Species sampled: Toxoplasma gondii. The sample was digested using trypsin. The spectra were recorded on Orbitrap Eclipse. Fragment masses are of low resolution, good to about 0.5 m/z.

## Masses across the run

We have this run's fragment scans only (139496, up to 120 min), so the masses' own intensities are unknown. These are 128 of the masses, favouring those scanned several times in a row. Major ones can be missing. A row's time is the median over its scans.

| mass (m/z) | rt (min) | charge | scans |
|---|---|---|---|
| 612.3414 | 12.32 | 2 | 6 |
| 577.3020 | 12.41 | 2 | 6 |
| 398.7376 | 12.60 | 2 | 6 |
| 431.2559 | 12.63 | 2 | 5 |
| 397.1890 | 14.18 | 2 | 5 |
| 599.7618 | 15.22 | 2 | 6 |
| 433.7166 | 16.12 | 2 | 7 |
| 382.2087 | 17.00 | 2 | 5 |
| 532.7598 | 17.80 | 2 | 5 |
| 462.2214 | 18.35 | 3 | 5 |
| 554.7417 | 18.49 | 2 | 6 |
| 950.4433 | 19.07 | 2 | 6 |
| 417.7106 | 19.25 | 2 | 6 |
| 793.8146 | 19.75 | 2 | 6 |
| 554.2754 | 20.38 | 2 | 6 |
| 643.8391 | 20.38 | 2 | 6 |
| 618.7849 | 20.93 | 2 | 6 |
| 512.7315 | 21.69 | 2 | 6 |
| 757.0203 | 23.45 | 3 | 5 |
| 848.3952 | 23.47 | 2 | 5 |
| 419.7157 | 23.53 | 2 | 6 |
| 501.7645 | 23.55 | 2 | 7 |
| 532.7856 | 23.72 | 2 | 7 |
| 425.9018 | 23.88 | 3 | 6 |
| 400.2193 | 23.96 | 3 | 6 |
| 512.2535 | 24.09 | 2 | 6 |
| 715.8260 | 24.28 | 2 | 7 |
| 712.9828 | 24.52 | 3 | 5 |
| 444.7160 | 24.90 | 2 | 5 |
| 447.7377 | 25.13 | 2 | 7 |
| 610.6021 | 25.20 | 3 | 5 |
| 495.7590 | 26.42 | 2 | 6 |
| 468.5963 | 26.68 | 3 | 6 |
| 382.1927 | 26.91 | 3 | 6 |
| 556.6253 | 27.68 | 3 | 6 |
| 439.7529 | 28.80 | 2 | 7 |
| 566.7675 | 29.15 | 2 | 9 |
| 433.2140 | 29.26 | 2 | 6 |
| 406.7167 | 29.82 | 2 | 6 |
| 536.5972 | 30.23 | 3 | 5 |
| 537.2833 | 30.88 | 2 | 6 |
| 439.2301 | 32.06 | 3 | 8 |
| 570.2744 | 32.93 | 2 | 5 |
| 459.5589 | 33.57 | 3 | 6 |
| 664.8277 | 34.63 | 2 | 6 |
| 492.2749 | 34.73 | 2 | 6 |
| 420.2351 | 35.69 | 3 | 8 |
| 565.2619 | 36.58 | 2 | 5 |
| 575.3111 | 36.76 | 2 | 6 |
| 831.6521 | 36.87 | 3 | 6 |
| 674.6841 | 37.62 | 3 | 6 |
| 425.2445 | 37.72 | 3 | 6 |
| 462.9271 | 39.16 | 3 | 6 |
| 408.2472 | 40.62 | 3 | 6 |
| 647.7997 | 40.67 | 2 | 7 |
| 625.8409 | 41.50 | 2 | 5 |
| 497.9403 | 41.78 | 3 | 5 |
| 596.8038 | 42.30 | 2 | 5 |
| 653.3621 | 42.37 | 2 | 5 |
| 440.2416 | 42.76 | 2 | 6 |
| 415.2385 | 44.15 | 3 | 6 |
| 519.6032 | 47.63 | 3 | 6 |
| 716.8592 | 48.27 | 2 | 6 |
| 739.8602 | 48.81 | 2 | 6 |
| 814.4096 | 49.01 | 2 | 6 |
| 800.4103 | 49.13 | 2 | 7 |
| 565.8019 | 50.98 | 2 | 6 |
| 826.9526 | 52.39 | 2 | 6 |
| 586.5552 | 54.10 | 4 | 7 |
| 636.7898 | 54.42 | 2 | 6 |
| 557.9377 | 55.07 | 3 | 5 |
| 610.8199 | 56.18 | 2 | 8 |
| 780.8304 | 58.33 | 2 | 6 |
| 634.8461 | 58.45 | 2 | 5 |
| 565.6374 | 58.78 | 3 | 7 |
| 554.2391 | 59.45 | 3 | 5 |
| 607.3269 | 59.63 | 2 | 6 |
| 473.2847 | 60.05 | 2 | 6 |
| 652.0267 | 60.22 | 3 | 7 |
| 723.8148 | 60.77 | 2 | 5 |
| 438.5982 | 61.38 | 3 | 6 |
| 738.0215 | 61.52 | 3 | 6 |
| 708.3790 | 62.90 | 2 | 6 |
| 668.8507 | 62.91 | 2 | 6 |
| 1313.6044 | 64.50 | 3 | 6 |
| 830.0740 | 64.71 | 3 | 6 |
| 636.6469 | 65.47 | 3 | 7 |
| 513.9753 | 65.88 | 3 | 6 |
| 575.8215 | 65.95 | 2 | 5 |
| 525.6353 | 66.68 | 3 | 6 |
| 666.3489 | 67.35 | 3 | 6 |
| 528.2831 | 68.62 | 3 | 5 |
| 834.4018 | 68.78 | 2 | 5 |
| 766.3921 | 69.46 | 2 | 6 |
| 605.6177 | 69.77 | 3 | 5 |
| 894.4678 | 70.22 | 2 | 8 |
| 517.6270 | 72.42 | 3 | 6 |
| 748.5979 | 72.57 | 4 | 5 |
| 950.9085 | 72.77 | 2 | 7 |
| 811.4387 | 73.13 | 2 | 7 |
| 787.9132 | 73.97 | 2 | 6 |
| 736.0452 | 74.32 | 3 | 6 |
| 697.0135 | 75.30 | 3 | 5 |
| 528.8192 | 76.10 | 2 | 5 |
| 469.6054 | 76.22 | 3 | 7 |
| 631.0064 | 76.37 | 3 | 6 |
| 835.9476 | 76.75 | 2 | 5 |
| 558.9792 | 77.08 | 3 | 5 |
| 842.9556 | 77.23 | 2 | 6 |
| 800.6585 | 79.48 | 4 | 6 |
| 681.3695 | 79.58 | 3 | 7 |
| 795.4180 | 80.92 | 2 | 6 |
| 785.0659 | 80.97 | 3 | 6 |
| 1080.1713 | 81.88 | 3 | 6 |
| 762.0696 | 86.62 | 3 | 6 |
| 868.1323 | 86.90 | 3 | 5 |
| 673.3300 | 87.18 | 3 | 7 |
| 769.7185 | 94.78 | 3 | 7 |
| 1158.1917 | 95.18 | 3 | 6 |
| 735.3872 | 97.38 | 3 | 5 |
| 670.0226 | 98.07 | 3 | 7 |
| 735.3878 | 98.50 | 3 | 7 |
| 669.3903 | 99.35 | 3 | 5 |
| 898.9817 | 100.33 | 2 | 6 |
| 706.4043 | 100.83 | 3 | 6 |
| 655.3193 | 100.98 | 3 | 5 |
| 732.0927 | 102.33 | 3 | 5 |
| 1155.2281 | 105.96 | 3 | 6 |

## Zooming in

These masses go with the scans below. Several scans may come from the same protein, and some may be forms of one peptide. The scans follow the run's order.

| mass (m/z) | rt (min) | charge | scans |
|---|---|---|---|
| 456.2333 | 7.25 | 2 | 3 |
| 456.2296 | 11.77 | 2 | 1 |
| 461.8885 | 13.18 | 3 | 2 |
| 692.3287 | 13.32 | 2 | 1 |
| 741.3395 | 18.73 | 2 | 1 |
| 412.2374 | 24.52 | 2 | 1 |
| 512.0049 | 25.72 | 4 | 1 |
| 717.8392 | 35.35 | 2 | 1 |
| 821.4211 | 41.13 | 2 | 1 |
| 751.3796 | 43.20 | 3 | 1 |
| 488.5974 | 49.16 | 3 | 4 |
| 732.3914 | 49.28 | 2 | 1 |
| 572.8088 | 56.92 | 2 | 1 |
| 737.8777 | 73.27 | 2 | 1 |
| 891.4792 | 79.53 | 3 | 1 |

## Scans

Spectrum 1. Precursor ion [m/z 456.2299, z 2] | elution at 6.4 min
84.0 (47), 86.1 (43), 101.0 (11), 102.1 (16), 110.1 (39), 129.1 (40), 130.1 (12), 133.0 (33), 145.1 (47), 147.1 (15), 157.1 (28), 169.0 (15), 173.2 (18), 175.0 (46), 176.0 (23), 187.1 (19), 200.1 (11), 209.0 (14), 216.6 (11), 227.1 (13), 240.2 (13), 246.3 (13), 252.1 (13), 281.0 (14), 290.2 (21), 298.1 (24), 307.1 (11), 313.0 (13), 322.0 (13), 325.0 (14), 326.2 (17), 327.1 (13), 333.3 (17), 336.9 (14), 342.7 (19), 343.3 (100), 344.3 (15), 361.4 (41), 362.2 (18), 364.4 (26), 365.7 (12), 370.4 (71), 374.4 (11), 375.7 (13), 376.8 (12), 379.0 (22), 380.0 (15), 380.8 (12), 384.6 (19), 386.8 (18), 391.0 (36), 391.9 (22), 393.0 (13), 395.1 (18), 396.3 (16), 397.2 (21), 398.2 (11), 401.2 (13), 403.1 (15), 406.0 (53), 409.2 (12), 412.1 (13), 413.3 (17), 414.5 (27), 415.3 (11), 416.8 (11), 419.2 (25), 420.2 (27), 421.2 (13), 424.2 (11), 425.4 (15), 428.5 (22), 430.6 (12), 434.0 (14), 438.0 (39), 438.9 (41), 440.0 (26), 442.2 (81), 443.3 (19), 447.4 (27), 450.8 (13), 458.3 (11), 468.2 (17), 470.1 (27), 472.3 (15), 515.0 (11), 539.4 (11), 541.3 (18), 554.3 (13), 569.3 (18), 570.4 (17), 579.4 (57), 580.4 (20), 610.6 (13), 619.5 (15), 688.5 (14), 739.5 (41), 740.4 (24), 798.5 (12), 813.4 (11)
Annotated peaks:
  110.1 imm H
  145.1 a(2)
  157.1 y(1)-H2O
  173.2 b(2)
  175.0 y(1)
  246.3 y(2)
  333.3 b(3)
  343.3 y(3)
  370.4 y(6)++
  406.0 y(7)++
  442.2 y(4)
  443.3 y(4) isotope
  447.4 parent-H2O++
  470.1 b(4)
  569.3 b(5)
  579.4 y(5)
  580.4 y(5) isotope
  739.5 y(6)
  740.4 y(6) isotope
Top hit: TAC(+57.02)HVPAR
Confidence: 0.99

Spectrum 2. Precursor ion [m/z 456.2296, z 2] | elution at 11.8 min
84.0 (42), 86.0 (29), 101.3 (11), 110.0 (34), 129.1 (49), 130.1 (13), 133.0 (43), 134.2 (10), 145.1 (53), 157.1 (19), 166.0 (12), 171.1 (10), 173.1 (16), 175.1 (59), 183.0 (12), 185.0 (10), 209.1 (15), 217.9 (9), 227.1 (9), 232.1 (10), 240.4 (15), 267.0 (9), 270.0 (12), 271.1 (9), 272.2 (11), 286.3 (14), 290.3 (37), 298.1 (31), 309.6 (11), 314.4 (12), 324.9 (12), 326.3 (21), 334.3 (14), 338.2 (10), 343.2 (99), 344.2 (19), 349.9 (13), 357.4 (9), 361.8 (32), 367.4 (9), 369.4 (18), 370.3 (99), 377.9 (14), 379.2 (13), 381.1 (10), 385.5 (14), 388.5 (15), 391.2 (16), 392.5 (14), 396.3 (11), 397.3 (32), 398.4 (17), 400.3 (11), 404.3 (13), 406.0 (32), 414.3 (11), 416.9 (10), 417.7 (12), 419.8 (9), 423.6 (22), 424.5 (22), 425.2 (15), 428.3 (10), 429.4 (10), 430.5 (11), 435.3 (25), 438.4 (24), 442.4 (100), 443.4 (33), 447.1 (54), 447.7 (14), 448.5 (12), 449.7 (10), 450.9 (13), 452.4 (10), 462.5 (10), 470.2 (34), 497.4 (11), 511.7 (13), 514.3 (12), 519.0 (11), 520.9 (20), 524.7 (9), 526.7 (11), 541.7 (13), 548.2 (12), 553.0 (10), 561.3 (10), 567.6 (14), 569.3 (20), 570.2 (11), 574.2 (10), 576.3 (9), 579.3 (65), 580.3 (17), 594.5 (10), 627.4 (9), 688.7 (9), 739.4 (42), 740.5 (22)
The same precursor as scan 1, but 5 min later. Shared peaks include that scan's b(5), y(1), y(3), y(4), y(5), y(6), y(6)++ and y(7)++.
Annotated peaks:
  110.0 imm H
  145.1 a(2)
  157.1 y(1)-H2O
  173.1 b(2)
  175.1 y(1)
  290.3 y(5)++
  326.3 y(3)-NH3
  343.2 y(3)
  370.3 y(6)++
  406.0 y(7)++
  442.4 y(4)
  443.4 y(4) isotope
  447.1 parent-H2O++
  470.2 b(4)
  569.3 b(5)
  579.3 y(5)
  580.3 y(5) isotope
  739.4 y(6)
  740.5 y(6) isotope
Top hit: TAC(+57.02)HVPAR
Confidence: 0.99

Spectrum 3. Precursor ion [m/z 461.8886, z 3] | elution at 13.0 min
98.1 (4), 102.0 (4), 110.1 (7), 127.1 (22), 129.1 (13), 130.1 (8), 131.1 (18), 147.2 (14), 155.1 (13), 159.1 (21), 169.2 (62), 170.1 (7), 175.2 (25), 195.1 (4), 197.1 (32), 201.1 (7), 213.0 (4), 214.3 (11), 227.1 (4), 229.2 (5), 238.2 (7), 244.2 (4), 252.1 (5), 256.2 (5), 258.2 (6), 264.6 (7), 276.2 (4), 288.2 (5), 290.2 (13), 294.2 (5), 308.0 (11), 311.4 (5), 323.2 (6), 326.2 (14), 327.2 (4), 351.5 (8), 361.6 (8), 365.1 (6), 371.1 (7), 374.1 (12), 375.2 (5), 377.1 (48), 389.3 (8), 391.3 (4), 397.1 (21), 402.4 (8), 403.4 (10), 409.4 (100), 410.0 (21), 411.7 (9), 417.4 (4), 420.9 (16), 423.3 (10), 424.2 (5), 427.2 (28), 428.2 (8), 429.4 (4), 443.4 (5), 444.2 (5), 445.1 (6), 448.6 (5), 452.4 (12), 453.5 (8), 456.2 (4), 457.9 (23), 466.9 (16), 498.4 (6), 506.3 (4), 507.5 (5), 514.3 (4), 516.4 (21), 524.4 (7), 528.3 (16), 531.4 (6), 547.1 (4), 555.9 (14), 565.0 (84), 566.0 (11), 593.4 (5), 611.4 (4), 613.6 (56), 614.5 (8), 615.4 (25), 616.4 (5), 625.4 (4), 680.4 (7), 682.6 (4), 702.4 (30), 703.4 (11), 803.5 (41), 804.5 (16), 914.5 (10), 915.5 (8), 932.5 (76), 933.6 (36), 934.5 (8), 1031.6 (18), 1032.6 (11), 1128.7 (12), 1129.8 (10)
Annotated peaks:
  110.1 imm H
  131.1 a(2)
  159.1 b(2)
  175.2 y(1)
  214.3 y(3)++
  238.2 b(3)-H2O
  256.2 b(3)
  290.2 y(2)
  377.1 y(10)+++
  402.4 y(7)++
  409.4 y(11)+++
  427.2 y(3)
  428.2 y(3) isotope
  452.4 b(5)
  457.9 y(8)-H2O++
  466.9 y(8)++
  516.4 y(9)++
  528.3 y(4)
  555.9 y(10)-H2O++
  565.0 y(10)++
  613.6 y(11)++
  615.4 y(5)
  616.4 y(5) isotope
  702.4 y(6)
  703.4 y(6) isotope
  803.5 y(7)
  804.5 y(7) isotope
  932.5 y(8)
  933.6 y(8) isotope
  1031.6 y(9)
  1032.6 y(9) isotope
  1128.7 y(10)
  1129.8 y(10) isotope
Top hit: TGPPVETSSTHDR
Confidence: 0.99

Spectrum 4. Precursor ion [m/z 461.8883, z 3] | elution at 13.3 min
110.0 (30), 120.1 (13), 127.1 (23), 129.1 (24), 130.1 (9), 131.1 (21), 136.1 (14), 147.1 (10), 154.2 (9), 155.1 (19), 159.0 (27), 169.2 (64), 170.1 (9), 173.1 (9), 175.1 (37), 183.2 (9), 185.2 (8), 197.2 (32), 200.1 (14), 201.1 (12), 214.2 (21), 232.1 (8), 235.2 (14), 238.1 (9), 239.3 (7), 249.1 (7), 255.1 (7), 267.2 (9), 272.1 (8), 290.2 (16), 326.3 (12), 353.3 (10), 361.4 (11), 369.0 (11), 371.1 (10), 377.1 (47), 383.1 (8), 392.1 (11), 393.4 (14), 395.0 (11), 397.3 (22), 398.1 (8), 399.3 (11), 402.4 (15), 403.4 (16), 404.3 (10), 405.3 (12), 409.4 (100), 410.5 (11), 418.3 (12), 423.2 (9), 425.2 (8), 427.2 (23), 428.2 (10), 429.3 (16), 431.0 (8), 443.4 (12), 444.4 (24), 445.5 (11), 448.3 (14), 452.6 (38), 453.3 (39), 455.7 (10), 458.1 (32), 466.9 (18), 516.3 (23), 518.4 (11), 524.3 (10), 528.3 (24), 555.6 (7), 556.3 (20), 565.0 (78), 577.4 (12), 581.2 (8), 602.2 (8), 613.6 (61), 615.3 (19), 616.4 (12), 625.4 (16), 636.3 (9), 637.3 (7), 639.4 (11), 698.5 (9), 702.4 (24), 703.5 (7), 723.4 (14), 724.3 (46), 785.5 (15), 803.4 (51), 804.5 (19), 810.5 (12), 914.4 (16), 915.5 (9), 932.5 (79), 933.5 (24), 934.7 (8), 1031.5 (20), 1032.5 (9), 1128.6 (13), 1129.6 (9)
The same precursor as scan 3 and at about the same time. The peaks in common include scan 3's y(8)++, y(9), y(9)++, y(10), y(10)++, y(10)+++, y(11)++ and y(11)+++.
Annotated peaks:
  110.0 imm H
  159.0 b(2)
  175.1 y(1)
  214.2 y(3)++
  272.1 y(2)-H2O
  290.2 y(2)
  353.3 b(4)
  377.1 y(10)+++
  402.4 y(7)++
  409.4 y(11)+++
  427.2 y(3)
  466.9 y(8)++
  516.3 y(9)++
  528.3 y(4)
  565.0 y(10)++
  581.2 b(6)
  613.6 y(11)++
  615.3 y(5)
  702.4 y(6)
  703.5 y(6) isotope
  803.4 y(7)
  804.5 y(7) isotope
  932.5 y(8)
  933.5 y(8) isotope
  1031.5 y(9)
  1032.5 y(9) isotope
  1128.6 y(10)
  1129.6 y(10) isotope
Top hit: TGPPVETSSTHDR
Confidence: 0.99

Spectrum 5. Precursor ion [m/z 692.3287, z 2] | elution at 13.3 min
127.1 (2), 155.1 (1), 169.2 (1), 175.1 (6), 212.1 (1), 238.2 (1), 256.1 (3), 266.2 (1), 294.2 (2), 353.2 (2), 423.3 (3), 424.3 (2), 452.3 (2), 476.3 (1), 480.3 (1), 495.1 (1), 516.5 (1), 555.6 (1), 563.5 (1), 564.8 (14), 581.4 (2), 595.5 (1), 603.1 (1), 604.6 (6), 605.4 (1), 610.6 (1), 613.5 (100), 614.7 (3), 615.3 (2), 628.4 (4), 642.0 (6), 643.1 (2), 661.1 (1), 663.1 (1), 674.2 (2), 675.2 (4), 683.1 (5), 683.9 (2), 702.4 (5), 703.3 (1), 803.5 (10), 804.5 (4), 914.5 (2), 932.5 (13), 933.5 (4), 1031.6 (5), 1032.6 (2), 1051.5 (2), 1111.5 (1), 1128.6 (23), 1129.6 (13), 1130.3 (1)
Same neutral mass as scan 4, in a different charge state and at about the same time. Shared peaks include scan 4's y(5), y(6), y(7), y(8), y(9), y(10), y(10)++ and y(11)++.
Annotated peaks:
  175.1 y(1)
  256.1 b(3)
  353.2 b(4)
  564.8 y(10)++
  581.4 b(6)
  613.5 y(11)++
  615.3 y(5)
  642.0 y(12)++
  702.4 y(6)
  703.3 y(6) isotope
  803.5 y(7)
  804.5 y(7) isotope
  932.5 y(8)
  933.5 y(8) isotope
  1031.6 y(9)
  1032.6 y(9) isotope
  1128.6 y(10)
  1129.6 y(10) isotope
Top hit: TGPPVETSSTHDR
Confidence: 0.99

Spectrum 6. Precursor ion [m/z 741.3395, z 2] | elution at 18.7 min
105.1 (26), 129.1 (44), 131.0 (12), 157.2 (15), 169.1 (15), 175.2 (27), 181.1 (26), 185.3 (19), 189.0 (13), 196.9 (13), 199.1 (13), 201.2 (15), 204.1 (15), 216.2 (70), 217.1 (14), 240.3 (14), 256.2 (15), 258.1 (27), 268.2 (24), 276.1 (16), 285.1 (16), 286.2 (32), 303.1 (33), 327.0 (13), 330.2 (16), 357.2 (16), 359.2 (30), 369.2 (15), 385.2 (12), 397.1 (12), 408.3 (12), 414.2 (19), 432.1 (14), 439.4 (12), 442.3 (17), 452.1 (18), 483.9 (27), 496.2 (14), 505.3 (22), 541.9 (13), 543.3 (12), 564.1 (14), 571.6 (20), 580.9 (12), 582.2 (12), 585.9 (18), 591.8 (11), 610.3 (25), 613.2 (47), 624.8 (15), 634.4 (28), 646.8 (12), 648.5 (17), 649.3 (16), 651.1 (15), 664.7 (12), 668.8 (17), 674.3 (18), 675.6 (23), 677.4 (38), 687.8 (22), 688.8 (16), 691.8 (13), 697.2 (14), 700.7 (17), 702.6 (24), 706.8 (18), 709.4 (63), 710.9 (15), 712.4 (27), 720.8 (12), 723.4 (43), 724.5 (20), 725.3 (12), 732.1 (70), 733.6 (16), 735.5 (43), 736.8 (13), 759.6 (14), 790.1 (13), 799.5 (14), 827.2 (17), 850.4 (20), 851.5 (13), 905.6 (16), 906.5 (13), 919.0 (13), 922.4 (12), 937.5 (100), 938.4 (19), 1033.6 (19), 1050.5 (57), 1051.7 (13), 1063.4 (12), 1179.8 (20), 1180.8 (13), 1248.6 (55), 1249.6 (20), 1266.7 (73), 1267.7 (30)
Annotated peaks:
  157.2 y(1)-H2O
  175.2 y(1)
  199.1 b(2)-NH3
  216.2 b(2)
  285.1 b(3)-H2O
  286.2 b(3)-NH3
  303.1 b(3)
  414.2 b(4)-H2O
  505.3 y(5)
  634.4 y(6)
  732.1 parent-H2O++
  735.5 y(7)
  850.4 y(8)
  851.5 y(8) isotope
  937.5 y(9)
  938.4 y(9) isotope
  1050.5 y(10)
  1266.7 y(12)
  1267.7 y(12) isotope
Top hit: SQSELSDTEAASTR
Confidence: 0.99

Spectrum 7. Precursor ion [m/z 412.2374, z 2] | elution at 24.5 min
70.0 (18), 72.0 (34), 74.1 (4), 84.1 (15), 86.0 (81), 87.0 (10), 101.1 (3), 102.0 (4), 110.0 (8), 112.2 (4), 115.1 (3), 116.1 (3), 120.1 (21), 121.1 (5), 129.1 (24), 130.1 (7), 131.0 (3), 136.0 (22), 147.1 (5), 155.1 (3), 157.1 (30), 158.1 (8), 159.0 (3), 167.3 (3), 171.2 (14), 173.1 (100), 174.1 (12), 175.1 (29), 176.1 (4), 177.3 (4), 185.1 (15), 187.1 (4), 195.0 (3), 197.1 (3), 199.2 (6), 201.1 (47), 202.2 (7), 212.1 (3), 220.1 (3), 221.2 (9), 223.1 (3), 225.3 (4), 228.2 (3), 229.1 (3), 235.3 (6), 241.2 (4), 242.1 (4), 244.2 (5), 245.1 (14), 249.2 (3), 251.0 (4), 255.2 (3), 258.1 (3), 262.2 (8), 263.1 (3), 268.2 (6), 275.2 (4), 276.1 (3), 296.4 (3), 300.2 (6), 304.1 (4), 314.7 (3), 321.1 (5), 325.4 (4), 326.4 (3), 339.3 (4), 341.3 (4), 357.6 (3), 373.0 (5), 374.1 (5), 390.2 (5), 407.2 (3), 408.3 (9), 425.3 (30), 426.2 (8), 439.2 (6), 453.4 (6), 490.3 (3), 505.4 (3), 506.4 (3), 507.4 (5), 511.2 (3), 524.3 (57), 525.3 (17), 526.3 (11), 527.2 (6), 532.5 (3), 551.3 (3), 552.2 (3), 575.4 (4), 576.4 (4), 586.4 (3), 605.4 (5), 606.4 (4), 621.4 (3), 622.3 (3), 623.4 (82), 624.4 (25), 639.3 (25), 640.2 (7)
Annotated peaks:
  72.0 imm V
  86.0 imm L/I
  136.0 imm Y
  157.1 y(1)-H2O
  173.1 a(2)
  175.1 y(1)
  201.1 b(2)
  245.1 y(2)-NH3
  262.2 y(2)
  300.2 b(3)
  407.2 y(3)-H2O
  408.3 y(3)-NH3
  425.3 y(3)
  426.2 y(3) isotope
  524.3 y(4)
  525.3 y(4) isotope
  605.4 y(5)-H2O
  623.4 y(5)
  624.4 y(5) isotope
Top hit: SLVVYSR
Confidence: 0.80

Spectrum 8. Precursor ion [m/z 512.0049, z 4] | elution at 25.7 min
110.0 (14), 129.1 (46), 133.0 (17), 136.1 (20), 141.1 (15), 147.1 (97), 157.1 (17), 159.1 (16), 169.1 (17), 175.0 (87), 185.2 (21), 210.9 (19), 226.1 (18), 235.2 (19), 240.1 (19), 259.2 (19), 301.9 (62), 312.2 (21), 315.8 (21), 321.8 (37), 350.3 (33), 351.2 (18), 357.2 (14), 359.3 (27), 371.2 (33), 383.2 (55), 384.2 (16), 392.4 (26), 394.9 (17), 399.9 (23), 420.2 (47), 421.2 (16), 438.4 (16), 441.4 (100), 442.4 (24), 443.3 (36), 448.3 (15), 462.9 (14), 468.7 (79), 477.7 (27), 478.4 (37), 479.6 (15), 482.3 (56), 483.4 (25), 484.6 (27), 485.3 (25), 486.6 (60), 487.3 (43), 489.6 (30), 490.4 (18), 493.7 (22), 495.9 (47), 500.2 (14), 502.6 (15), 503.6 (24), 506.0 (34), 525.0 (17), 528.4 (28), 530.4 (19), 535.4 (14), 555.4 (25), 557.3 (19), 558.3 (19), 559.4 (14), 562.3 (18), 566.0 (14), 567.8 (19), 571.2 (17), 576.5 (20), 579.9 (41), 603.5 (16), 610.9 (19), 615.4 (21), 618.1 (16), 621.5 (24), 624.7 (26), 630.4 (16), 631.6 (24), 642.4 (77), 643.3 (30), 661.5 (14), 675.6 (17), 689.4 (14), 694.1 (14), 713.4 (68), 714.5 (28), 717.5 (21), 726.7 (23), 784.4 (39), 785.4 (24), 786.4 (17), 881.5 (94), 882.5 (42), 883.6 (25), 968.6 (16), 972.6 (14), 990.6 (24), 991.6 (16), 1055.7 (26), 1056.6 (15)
Annotated peaks:
  110.0 imm H
  147.1 a(2)
  157.1 b(2)-H2O or y(1)-H2O
  175.0 b(2) or y(1)
  312.2 y(2)
  321.8 y(5)++
  383.2 y(3)
  384.2 y(3) isotope
  441.4 y(8)++
  482.3 y(4)
  483.4 y(4) isotope
  495.9 b(10)++
  528.4 y(10)++
  530.4 b(11)-H2O++ or y(15)+++
  621.5 y(12)++
  631.6 b(13)++
  642.4 y(5)
  643.3 y(5) isotope
  713.4 y(6)
  714.5 y(6) isotope
  784.4 y(7)
  785.4 y(7) isotope
  881.5 y(8)
  882.5 y(8) isotope
  968.6 y(9)
  990.6 b(10)
  991.6 b(10) isotope
Top hit: SSPQGHPLSVSSPAAC(+57.02)VAHR
Confidence: 0.99

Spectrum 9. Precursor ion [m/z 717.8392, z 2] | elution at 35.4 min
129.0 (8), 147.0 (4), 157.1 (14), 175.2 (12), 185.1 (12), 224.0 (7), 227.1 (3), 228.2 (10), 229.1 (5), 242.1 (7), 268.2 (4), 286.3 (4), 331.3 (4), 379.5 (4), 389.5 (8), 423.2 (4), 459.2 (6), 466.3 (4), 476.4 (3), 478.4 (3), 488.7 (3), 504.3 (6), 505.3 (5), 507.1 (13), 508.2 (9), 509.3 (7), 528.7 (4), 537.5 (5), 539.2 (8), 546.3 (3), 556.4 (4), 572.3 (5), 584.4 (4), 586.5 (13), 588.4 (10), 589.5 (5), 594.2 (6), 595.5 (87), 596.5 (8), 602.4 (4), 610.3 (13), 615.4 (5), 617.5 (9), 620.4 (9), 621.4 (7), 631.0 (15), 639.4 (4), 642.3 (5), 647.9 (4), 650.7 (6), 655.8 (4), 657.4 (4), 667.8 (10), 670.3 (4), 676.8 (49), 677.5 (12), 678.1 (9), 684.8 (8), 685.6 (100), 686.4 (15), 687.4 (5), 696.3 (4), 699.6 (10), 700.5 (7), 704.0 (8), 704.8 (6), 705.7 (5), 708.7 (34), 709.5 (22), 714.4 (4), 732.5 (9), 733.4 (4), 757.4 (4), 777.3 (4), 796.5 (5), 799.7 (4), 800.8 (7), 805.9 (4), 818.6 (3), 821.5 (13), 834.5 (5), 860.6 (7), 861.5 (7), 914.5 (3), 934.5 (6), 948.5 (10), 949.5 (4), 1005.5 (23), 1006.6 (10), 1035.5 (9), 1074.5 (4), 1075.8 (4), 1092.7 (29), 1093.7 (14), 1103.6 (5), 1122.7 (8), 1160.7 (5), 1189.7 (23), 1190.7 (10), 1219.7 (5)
Annotated peaks:
  157.1 b(2)-H2O
  175.2 b(2) or y(1)
  228.2 b(3)-H2O
  389.5 y(3)
  459.2 a(6)
  504.3 y(4)
  546.3 a(7)
  586.5 y(11)-H2O++
  595.5 y(11)++
  617.5 y(5)
  631.0 y(12)++
  708.7 parent-H2O++
  732.5 y(6)
  733.4 y(6) isotope
  948.5 y(8)
  949.5 y(8) isotope
  1005.5 y(9)
  1006.6 y(9) isotope
  1074.5 y(10)-H2O
  1092.7 y(10)
  1093.7 y(10) isotope
  1189.7 y(11)
  1190.7 y(11) isotope
Top hit: SSAPSGSEDLDLTR
Confidence: 0.99

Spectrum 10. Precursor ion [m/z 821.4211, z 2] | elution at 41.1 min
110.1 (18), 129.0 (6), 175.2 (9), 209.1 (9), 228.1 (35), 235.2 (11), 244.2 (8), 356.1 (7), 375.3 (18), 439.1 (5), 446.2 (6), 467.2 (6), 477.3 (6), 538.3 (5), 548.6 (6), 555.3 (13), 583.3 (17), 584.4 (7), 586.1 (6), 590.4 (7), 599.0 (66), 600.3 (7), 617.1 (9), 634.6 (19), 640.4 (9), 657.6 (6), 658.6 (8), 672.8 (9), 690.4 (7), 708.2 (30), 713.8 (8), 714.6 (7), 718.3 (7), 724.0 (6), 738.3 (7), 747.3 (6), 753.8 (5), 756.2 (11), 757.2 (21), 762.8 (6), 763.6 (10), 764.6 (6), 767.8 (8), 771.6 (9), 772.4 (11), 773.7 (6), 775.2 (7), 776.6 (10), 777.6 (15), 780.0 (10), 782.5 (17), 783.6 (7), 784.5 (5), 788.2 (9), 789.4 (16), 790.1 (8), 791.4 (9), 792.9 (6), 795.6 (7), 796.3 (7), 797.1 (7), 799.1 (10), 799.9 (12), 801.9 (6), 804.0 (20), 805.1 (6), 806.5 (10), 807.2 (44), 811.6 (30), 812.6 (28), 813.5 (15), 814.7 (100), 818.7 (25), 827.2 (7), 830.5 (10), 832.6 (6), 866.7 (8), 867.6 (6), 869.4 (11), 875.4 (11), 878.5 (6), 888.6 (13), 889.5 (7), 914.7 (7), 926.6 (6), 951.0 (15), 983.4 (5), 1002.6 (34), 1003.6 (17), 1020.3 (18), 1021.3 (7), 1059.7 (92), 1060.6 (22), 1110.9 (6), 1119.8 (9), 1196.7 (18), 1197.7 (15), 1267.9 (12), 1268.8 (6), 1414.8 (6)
Annotated peaks:
  110.1 imm H
  175.2 y(1)
  228.1 b(2)
  375.3 b(3)
  446.2 b(4)
  477.3 y(4)
  583.3 b(5)
  584.4 b(5) isotope
  590.4 y(5)
  599.0 y(11)++
  634.6 y(12)++
  640.4 b(6)
  708.2 y(13)++
  776.6 y(7)
  866.7 b(8)
  888.6 y(8)-NH3
  889.5 y(8)-NH3 isotope
  1002.6 y(9)
  1003.6 y(9) isotope
  1059.7 y(10)
  1060.6 y(10) isotope
  1196.7 y(11)
  1197.7 y(11) isotope
  1267.9 y(12)
  1268.8 y(12) isotope
  1414.8 y(13)
Top hit: VQFAHGPESVLSSQR
Confidence: 0.99

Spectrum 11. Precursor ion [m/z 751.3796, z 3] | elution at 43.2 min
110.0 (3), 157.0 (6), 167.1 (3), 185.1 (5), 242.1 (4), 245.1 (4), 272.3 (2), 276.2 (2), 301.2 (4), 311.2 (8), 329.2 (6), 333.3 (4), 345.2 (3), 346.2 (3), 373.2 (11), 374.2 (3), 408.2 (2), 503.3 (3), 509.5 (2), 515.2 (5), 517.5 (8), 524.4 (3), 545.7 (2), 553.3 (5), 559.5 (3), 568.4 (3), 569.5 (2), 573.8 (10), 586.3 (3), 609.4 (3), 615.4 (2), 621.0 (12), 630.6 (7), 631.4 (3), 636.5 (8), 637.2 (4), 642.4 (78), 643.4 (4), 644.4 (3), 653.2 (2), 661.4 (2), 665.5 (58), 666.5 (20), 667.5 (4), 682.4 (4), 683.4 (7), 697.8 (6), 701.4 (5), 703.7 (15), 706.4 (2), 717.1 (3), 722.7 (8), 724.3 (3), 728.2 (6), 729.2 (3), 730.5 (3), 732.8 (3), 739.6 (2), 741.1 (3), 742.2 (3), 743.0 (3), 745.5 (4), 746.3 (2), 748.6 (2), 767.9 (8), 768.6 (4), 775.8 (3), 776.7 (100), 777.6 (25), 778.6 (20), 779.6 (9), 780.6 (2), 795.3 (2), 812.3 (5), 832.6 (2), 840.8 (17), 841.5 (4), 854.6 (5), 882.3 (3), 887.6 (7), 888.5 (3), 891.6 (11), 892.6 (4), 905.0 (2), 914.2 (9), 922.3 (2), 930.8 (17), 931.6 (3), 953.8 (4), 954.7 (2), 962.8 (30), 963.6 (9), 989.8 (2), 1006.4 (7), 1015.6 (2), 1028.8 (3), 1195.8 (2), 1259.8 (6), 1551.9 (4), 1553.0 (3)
Annotated peaks:
  242.1 b(3)
  272.3 y(2)
  311.2 b(4)-H2O
  329.2 b(4)
  568.4 y(5)
  636.5 y(18)-H2O+++ or y(18)-NH3+++
  642.4 y(18)+++
  665.5 y(6)
  666.5 y(6) isotope
  683.4 b(8)-H2O
  701.4 b(8)
  703.7 y(20)+++
  722.7 y(21)+++
  776.7 y(14)++
  840.8 y(16)++
  891.6 y(8) or b(18)++
  914.2 y(17)++
  962.8 y(18)++
  1028.8 y(9)
  1551.9 y(14)
  1553.0 y(14) isotope
Top hit: SGPSPM(+15.99)GAPPTNNHLLPPQAPR
Confidence: 0.99

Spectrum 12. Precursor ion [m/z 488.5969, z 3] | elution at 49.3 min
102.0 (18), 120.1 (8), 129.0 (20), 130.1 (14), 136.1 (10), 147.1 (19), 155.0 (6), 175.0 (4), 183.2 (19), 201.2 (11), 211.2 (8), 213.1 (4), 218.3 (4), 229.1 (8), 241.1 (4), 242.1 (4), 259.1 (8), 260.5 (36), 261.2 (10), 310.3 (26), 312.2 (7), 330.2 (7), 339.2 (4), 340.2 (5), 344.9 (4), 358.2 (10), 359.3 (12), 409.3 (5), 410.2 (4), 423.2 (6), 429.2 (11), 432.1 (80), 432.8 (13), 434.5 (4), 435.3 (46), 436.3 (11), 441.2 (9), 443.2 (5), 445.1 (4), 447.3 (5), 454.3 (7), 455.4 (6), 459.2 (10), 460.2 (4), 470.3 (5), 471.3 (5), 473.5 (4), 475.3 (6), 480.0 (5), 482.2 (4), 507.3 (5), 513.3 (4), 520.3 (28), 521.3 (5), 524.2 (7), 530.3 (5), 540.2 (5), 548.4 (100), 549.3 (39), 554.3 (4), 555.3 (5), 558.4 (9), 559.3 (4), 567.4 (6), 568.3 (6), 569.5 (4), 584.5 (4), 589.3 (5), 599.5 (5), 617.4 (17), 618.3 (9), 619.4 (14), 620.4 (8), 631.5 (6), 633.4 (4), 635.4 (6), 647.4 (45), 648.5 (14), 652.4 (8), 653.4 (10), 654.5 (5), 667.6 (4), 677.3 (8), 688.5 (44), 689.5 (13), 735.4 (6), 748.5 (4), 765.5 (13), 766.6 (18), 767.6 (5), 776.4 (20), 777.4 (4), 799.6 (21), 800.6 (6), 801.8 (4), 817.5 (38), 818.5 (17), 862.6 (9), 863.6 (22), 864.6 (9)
Annotated peaks:
  136.1 imm Y
  147.1 y(1)
  260.5 y(2)
  359.3 y(3)
  409.3 y(7)++
  435.3 b(3)
  436.3 b(3) isotope
  470.3 y(4)-H2O
  520.3 a(4)
  530.3 b(4)-H2O
  548.4 b(4)
  549.3 b(4) isotope
  617.4 y(5)
  618.3 y(5) isotope
  647.4 b(5)
  648.5 b(5) isotope
  688.5 y(6)
  689.5 y(6) isotope
  776.4 b(6)
  777.4 b(6) isotope
  817.5 y(7)
  818.5 y(7) isotope
Top hit: YRDIVEAEEVIK
Confidence: 0.99

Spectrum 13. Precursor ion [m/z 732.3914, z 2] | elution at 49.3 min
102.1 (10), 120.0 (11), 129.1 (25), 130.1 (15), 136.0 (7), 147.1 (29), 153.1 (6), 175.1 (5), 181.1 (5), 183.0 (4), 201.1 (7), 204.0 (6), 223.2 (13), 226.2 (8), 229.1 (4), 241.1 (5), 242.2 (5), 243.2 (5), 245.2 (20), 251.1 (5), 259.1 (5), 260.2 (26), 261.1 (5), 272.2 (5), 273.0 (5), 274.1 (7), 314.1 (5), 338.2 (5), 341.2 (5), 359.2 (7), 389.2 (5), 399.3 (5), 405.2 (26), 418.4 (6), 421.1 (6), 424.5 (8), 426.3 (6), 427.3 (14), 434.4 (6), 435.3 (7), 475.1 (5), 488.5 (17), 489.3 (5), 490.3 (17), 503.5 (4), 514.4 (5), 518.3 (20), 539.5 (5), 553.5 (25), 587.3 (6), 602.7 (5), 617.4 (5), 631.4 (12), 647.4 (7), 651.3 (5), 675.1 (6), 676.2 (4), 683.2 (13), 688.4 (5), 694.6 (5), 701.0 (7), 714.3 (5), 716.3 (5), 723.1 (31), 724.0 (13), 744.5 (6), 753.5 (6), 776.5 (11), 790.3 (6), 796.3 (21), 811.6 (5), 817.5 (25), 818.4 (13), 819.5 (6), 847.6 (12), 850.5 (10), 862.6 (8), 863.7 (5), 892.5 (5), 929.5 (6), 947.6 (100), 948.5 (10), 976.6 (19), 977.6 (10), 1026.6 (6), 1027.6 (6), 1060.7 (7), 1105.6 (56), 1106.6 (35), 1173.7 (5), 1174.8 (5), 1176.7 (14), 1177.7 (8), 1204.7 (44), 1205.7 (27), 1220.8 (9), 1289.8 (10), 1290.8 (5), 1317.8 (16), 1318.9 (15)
Same neutral mass as scan 12, at another charge and at about the same time. The peaks in common include that scan's b(5), b(6), y(1), y(2), y(3), y(5), y(6) and y(7).
Annotated peaks:
  129.1 y(1)-H2O
  147.1 y(1)
  242.2 y(2)-H2O
  243.2 y(2)-NH3
  260.2 y(2)
  359.2 y(3)
  418.4 b(3)-NH3
  424.5 b(7)++
  435.3 b(3)
  488.5 y(4)
  553.5 b(9)++
  617.4 y(5)
  647.4 b(5)
  688.4 y(6)
  723.1 parent-H2O++
  776.5 b(6)
  817.5 y(7)
  818.4 y(7) isotope
  847.6 b(7)
  976.6 b(8)
  977.6 b(8) isotope
  1105.6 b(9)
  1106.6 b(9) isotope
  1176.7 a(10)
  1204.7 b(10)
  1205.7 b(10) isotope
  1289.8 a(11)
  1317.8 b(11)
  1318.9 b(11) isotope
Top hit: YRDIVEAEEVIK
Confidence: 0.99

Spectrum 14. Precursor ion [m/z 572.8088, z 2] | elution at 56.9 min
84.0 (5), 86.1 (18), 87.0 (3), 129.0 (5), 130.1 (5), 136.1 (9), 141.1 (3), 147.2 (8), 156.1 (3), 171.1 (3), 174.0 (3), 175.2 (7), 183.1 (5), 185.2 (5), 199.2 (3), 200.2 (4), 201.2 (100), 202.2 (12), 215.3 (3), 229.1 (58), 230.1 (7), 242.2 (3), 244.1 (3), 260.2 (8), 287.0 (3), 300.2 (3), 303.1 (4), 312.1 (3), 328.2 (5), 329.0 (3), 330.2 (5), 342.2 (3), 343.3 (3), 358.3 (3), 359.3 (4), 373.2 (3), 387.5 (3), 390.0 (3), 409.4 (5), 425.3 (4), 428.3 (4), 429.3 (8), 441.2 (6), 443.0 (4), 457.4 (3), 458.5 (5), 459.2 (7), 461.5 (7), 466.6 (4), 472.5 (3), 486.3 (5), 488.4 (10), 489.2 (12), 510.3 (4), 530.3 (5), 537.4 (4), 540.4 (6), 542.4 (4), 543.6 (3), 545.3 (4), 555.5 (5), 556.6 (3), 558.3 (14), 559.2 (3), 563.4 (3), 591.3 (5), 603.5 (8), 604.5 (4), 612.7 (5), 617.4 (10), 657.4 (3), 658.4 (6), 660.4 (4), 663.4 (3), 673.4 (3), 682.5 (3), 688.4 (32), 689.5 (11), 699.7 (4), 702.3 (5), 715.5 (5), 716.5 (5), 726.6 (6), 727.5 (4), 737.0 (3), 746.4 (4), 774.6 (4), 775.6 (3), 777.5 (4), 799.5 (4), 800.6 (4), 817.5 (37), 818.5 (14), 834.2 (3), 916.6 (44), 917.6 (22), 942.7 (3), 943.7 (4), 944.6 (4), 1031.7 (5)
Against scan 13, the neutral mass is about 319.17 Da lighter. The peaks in common include scan 13's y(1), y(2), y(3), y(4), y(5), y(6) and y(7). Shifted by that mass: scan 13's b(5) to 328.2 (b(3) here), b(6) to 457.4 (b(4) here), b(8) to 657.4 (b(6) here).
Annotated peaks:
  86.1 imm L/I
  147.2 y(1)
  201.2 a(2)
  229.1 b(2)
  260.2 y(2)
  328.2 b(3)
  342.2 y(3)-NH3
  359.3 y(3)
  429.3 a(4)
  457.4 b(4)
  488.4 y(4)
  510.3 b(5)-H2O
  617.4 y(5)
  657.4 b(6)
  688.4 y(6)
  689.5 y(6) isotope
  799.5 y(7)-H2O
  817.5 y(7)
  818.5 y(7) isotope
  916.6 y(8)
  917.6 y(8) isotope
Top hit: DIVEAEEVIK
Confidence: 0.99

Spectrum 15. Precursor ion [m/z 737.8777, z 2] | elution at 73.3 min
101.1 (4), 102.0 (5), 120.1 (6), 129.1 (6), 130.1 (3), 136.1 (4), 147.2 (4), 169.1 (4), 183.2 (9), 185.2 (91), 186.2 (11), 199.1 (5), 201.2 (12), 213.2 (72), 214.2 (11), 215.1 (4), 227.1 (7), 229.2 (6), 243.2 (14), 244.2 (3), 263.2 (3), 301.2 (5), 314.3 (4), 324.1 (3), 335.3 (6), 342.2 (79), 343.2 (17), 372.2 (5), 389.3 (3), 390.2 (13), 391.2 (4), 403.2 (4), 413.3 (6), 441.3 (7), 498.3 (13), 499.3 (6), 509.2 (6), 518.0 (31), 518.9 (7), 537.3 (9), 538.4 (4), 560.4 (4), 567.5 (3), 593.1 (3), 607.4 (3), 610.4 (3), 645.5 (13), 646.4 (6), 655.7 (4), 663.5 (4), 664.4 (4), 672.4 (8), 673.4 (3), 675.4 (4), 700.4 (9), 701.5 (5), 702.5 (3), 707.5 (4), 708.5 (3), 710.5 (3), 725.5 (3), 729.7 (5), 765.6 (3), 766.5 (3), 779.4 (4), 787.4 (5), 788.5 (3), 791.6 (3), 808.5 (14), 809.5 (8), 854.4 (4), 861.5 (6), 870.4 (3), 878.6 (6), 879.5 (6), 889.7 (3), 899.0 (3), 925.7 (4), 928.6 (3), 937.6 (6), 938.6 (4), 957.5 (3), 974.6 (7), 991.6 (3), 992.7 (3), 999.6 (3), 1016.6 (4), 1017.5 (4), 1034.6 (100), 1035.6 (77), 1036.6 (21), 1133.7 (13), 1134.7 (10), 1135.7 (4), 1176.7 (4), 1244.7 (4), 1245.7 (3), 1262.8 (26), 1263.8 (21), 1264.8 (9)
Annotated peaks:
  120.1 imm F
  136.1 imm Y
  147.2 y(1)
  185.2 a(2)
  213.2 b(2)
  314.3 a(3)
  335.3 y(3)
  342.2 b(3)
  413.3 a(4)
  441.3 b(4)
  498.3 y(4)
  518.0 y(8)++
  645.5 y(5)
  646.4 y(5) isotope
  791.6 y(6)-NH3
  808.5 y(6)
  809.5 y(6) isotope
  937.6 y(7)
  938.6 y(7) isotope
  1016.6 y(8)-H2O
  1017.5 y(8)-NH3
  1034.6 y(8)
  1035.6 y(8) isotope
  1133.7 y(9)
  1134.7 y(9) isotope
  1244.7 y(10)-H2O
  1262.8 y(10)
  1263.8 y(10) isotope
Top hit: VIEVPEYFYSTK
Confidence: 0.99

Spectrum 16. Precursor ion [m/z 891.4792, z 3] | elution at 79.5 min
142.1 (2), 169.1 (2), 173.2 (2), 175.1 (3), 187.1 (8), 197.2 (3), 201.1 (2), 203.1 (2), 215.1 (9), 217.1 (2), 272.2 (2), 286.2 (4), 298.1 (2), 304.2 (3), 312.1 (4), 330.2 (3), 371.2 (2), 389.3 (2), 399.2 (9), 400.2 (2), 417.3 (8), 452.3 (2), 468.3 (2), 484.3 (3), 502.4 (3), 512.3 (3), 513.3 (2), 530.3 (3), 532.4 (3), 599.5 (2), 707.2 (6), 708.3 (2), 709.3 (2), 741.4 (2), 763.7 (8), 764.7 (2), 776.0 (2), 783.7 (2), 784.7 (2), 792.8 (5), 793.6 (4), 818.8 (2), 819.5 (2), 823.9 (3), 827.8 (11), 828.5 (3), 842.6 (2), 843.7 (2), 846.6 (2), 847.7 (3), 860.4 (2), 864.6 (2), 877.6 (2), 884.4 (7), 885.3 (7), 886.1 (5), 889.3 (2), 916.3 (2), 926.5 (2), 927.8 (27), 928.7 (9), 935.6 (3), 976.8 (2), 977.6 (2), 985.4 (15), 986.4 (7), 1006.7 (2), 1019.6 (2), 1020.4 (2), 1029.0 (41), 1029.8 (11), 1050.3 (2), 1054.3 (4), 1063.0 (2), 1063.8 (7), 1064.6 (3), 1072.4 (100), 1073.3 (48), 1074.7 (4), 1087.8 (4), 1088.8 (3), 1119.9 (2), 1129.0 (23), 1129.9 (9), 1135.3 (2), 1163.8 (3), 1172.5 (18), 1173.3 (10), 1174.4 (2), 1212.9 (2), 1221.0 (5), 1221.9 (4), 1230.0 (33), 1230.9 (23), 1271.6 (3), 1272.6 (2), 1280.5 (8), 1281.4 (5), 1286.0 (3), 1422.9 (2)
Annotated peaks:
  175.1 y(1)
  187.1 a(2)
  197.2 b(2)-H2O
  215.1 b(2)
  312.1 b(3)-H2O
  330.2 b(3)
  399.2 b(4)-H2O
  400.2 b(4)-H2O isotope
  417.3 b(4)
  512.3 b(5)-H2O
  530.3 b(5)
  707.2 y(13)++
  763.7 y(14)++
  827.8 y(15)++
  927.8 y(17)++
  985.4 y(18)++
  1029.0 y(19)++
  1072.4 y(20)++
  1129.0 y(21)++
  1172.5 y(22)++
  1230.0 y(23)++
Top hit: LTDSLSSDSLQLSQLTGSVAQRPLR
Confidence: 0.99

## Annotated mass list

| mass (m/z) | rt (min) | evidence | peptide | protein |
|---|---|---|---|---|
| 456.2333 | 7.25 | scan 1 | TAC(+57.02)HVPAR | Alveolin domain containing intermediate filament IMC5 (A0A7J6K1S2) |
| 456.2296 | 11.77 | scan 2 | TAC(+57.02)HVPAR | Alveolin domain containing intermediate filament IMC5 (A0A7J6K1S2) |
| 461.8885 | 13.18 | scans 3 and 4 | TGPPVETSSTHDR | Alveolin domain containing intermediate filament IMC5 (A0A7J6K1S2) |
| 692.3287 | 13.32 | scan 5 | TGPPVETSSTHDR | Alveolin domain containing intermediate filament IMC5 (A0A7J6K1S2) |
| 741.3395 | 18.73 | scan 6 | SQSELSDTEAASTR | Alveolin domain containing intermediate filament IMC5 (A0A7J6K1S2) |
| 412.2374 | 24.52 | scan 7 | SLVVYSR (uncertain) | Alveolin domain containing intermediate filament IMC5 (A0A7J6K1S2), if the peptide is right |
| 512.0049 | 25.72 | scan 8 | SSPQGHPLSVSSPAAC(+57.02)VAHR | Alveolin domain containing intermediate filament IMC5 (A0A7J6K1S2) |
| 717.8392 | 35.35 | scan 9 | SSAPSGSEDLDLTR | Alveolin domain containing intermediate filament IMC5 (A0A7J6K1S2) |
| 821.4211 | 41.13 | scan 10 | VQFAHGPESVLSSQR | Alveolin domain containing intermediate filament IMC5 (A0A7J6K1S2) |
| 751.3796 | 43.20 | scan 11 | SGPSPM(+15.99)GAPPTNNHLLPPQAPR | Alveolin domain containing intermediate filament IMC5 (A0A7J6K1S2) |
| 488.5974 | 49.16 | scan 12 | YRDIVEAEEVIK | Alveolin domain containing intermediate filament IMC5 (A0A7J6K1S2) |
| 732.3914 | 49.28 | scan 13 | YRDIVEAEEVIK | Alveolin domain containing intermediate filament IMC5 (A0A7J6K1S2) |
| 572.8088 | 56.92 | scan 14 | DIVEAEEVIK | Alveolin domain containing intermediate filament IMC5 (A0A7J6K1S2) |
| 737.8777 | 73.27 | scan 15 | VIEVPEYFYSTK | Alveolin domain containing intermediate filament IMC5 (A0A7J6K1S2) |
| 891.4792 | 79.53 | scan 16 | LTDSLSSDSLQLSQLTGSVAQRPLR | Alveolin domain containing intermediate filament IMC5 (A0A7J6K1S2) |

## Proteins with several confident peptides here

- Scans 1, 2, 3, 4, 5, 6, 8, 9, 10, 11, 12, 13, 14, 15 and 16: 11 peptides of Alveolin domain containing intermediate filament IMC5 (TGRH88_044220, A0A7J6K1S2). These scans cover residues 2-16, 70-94, 108-121, 130-157, 175-188, 330-364, 429-440 and 477-488 of its 584 residues. Scan 7 may belong here too.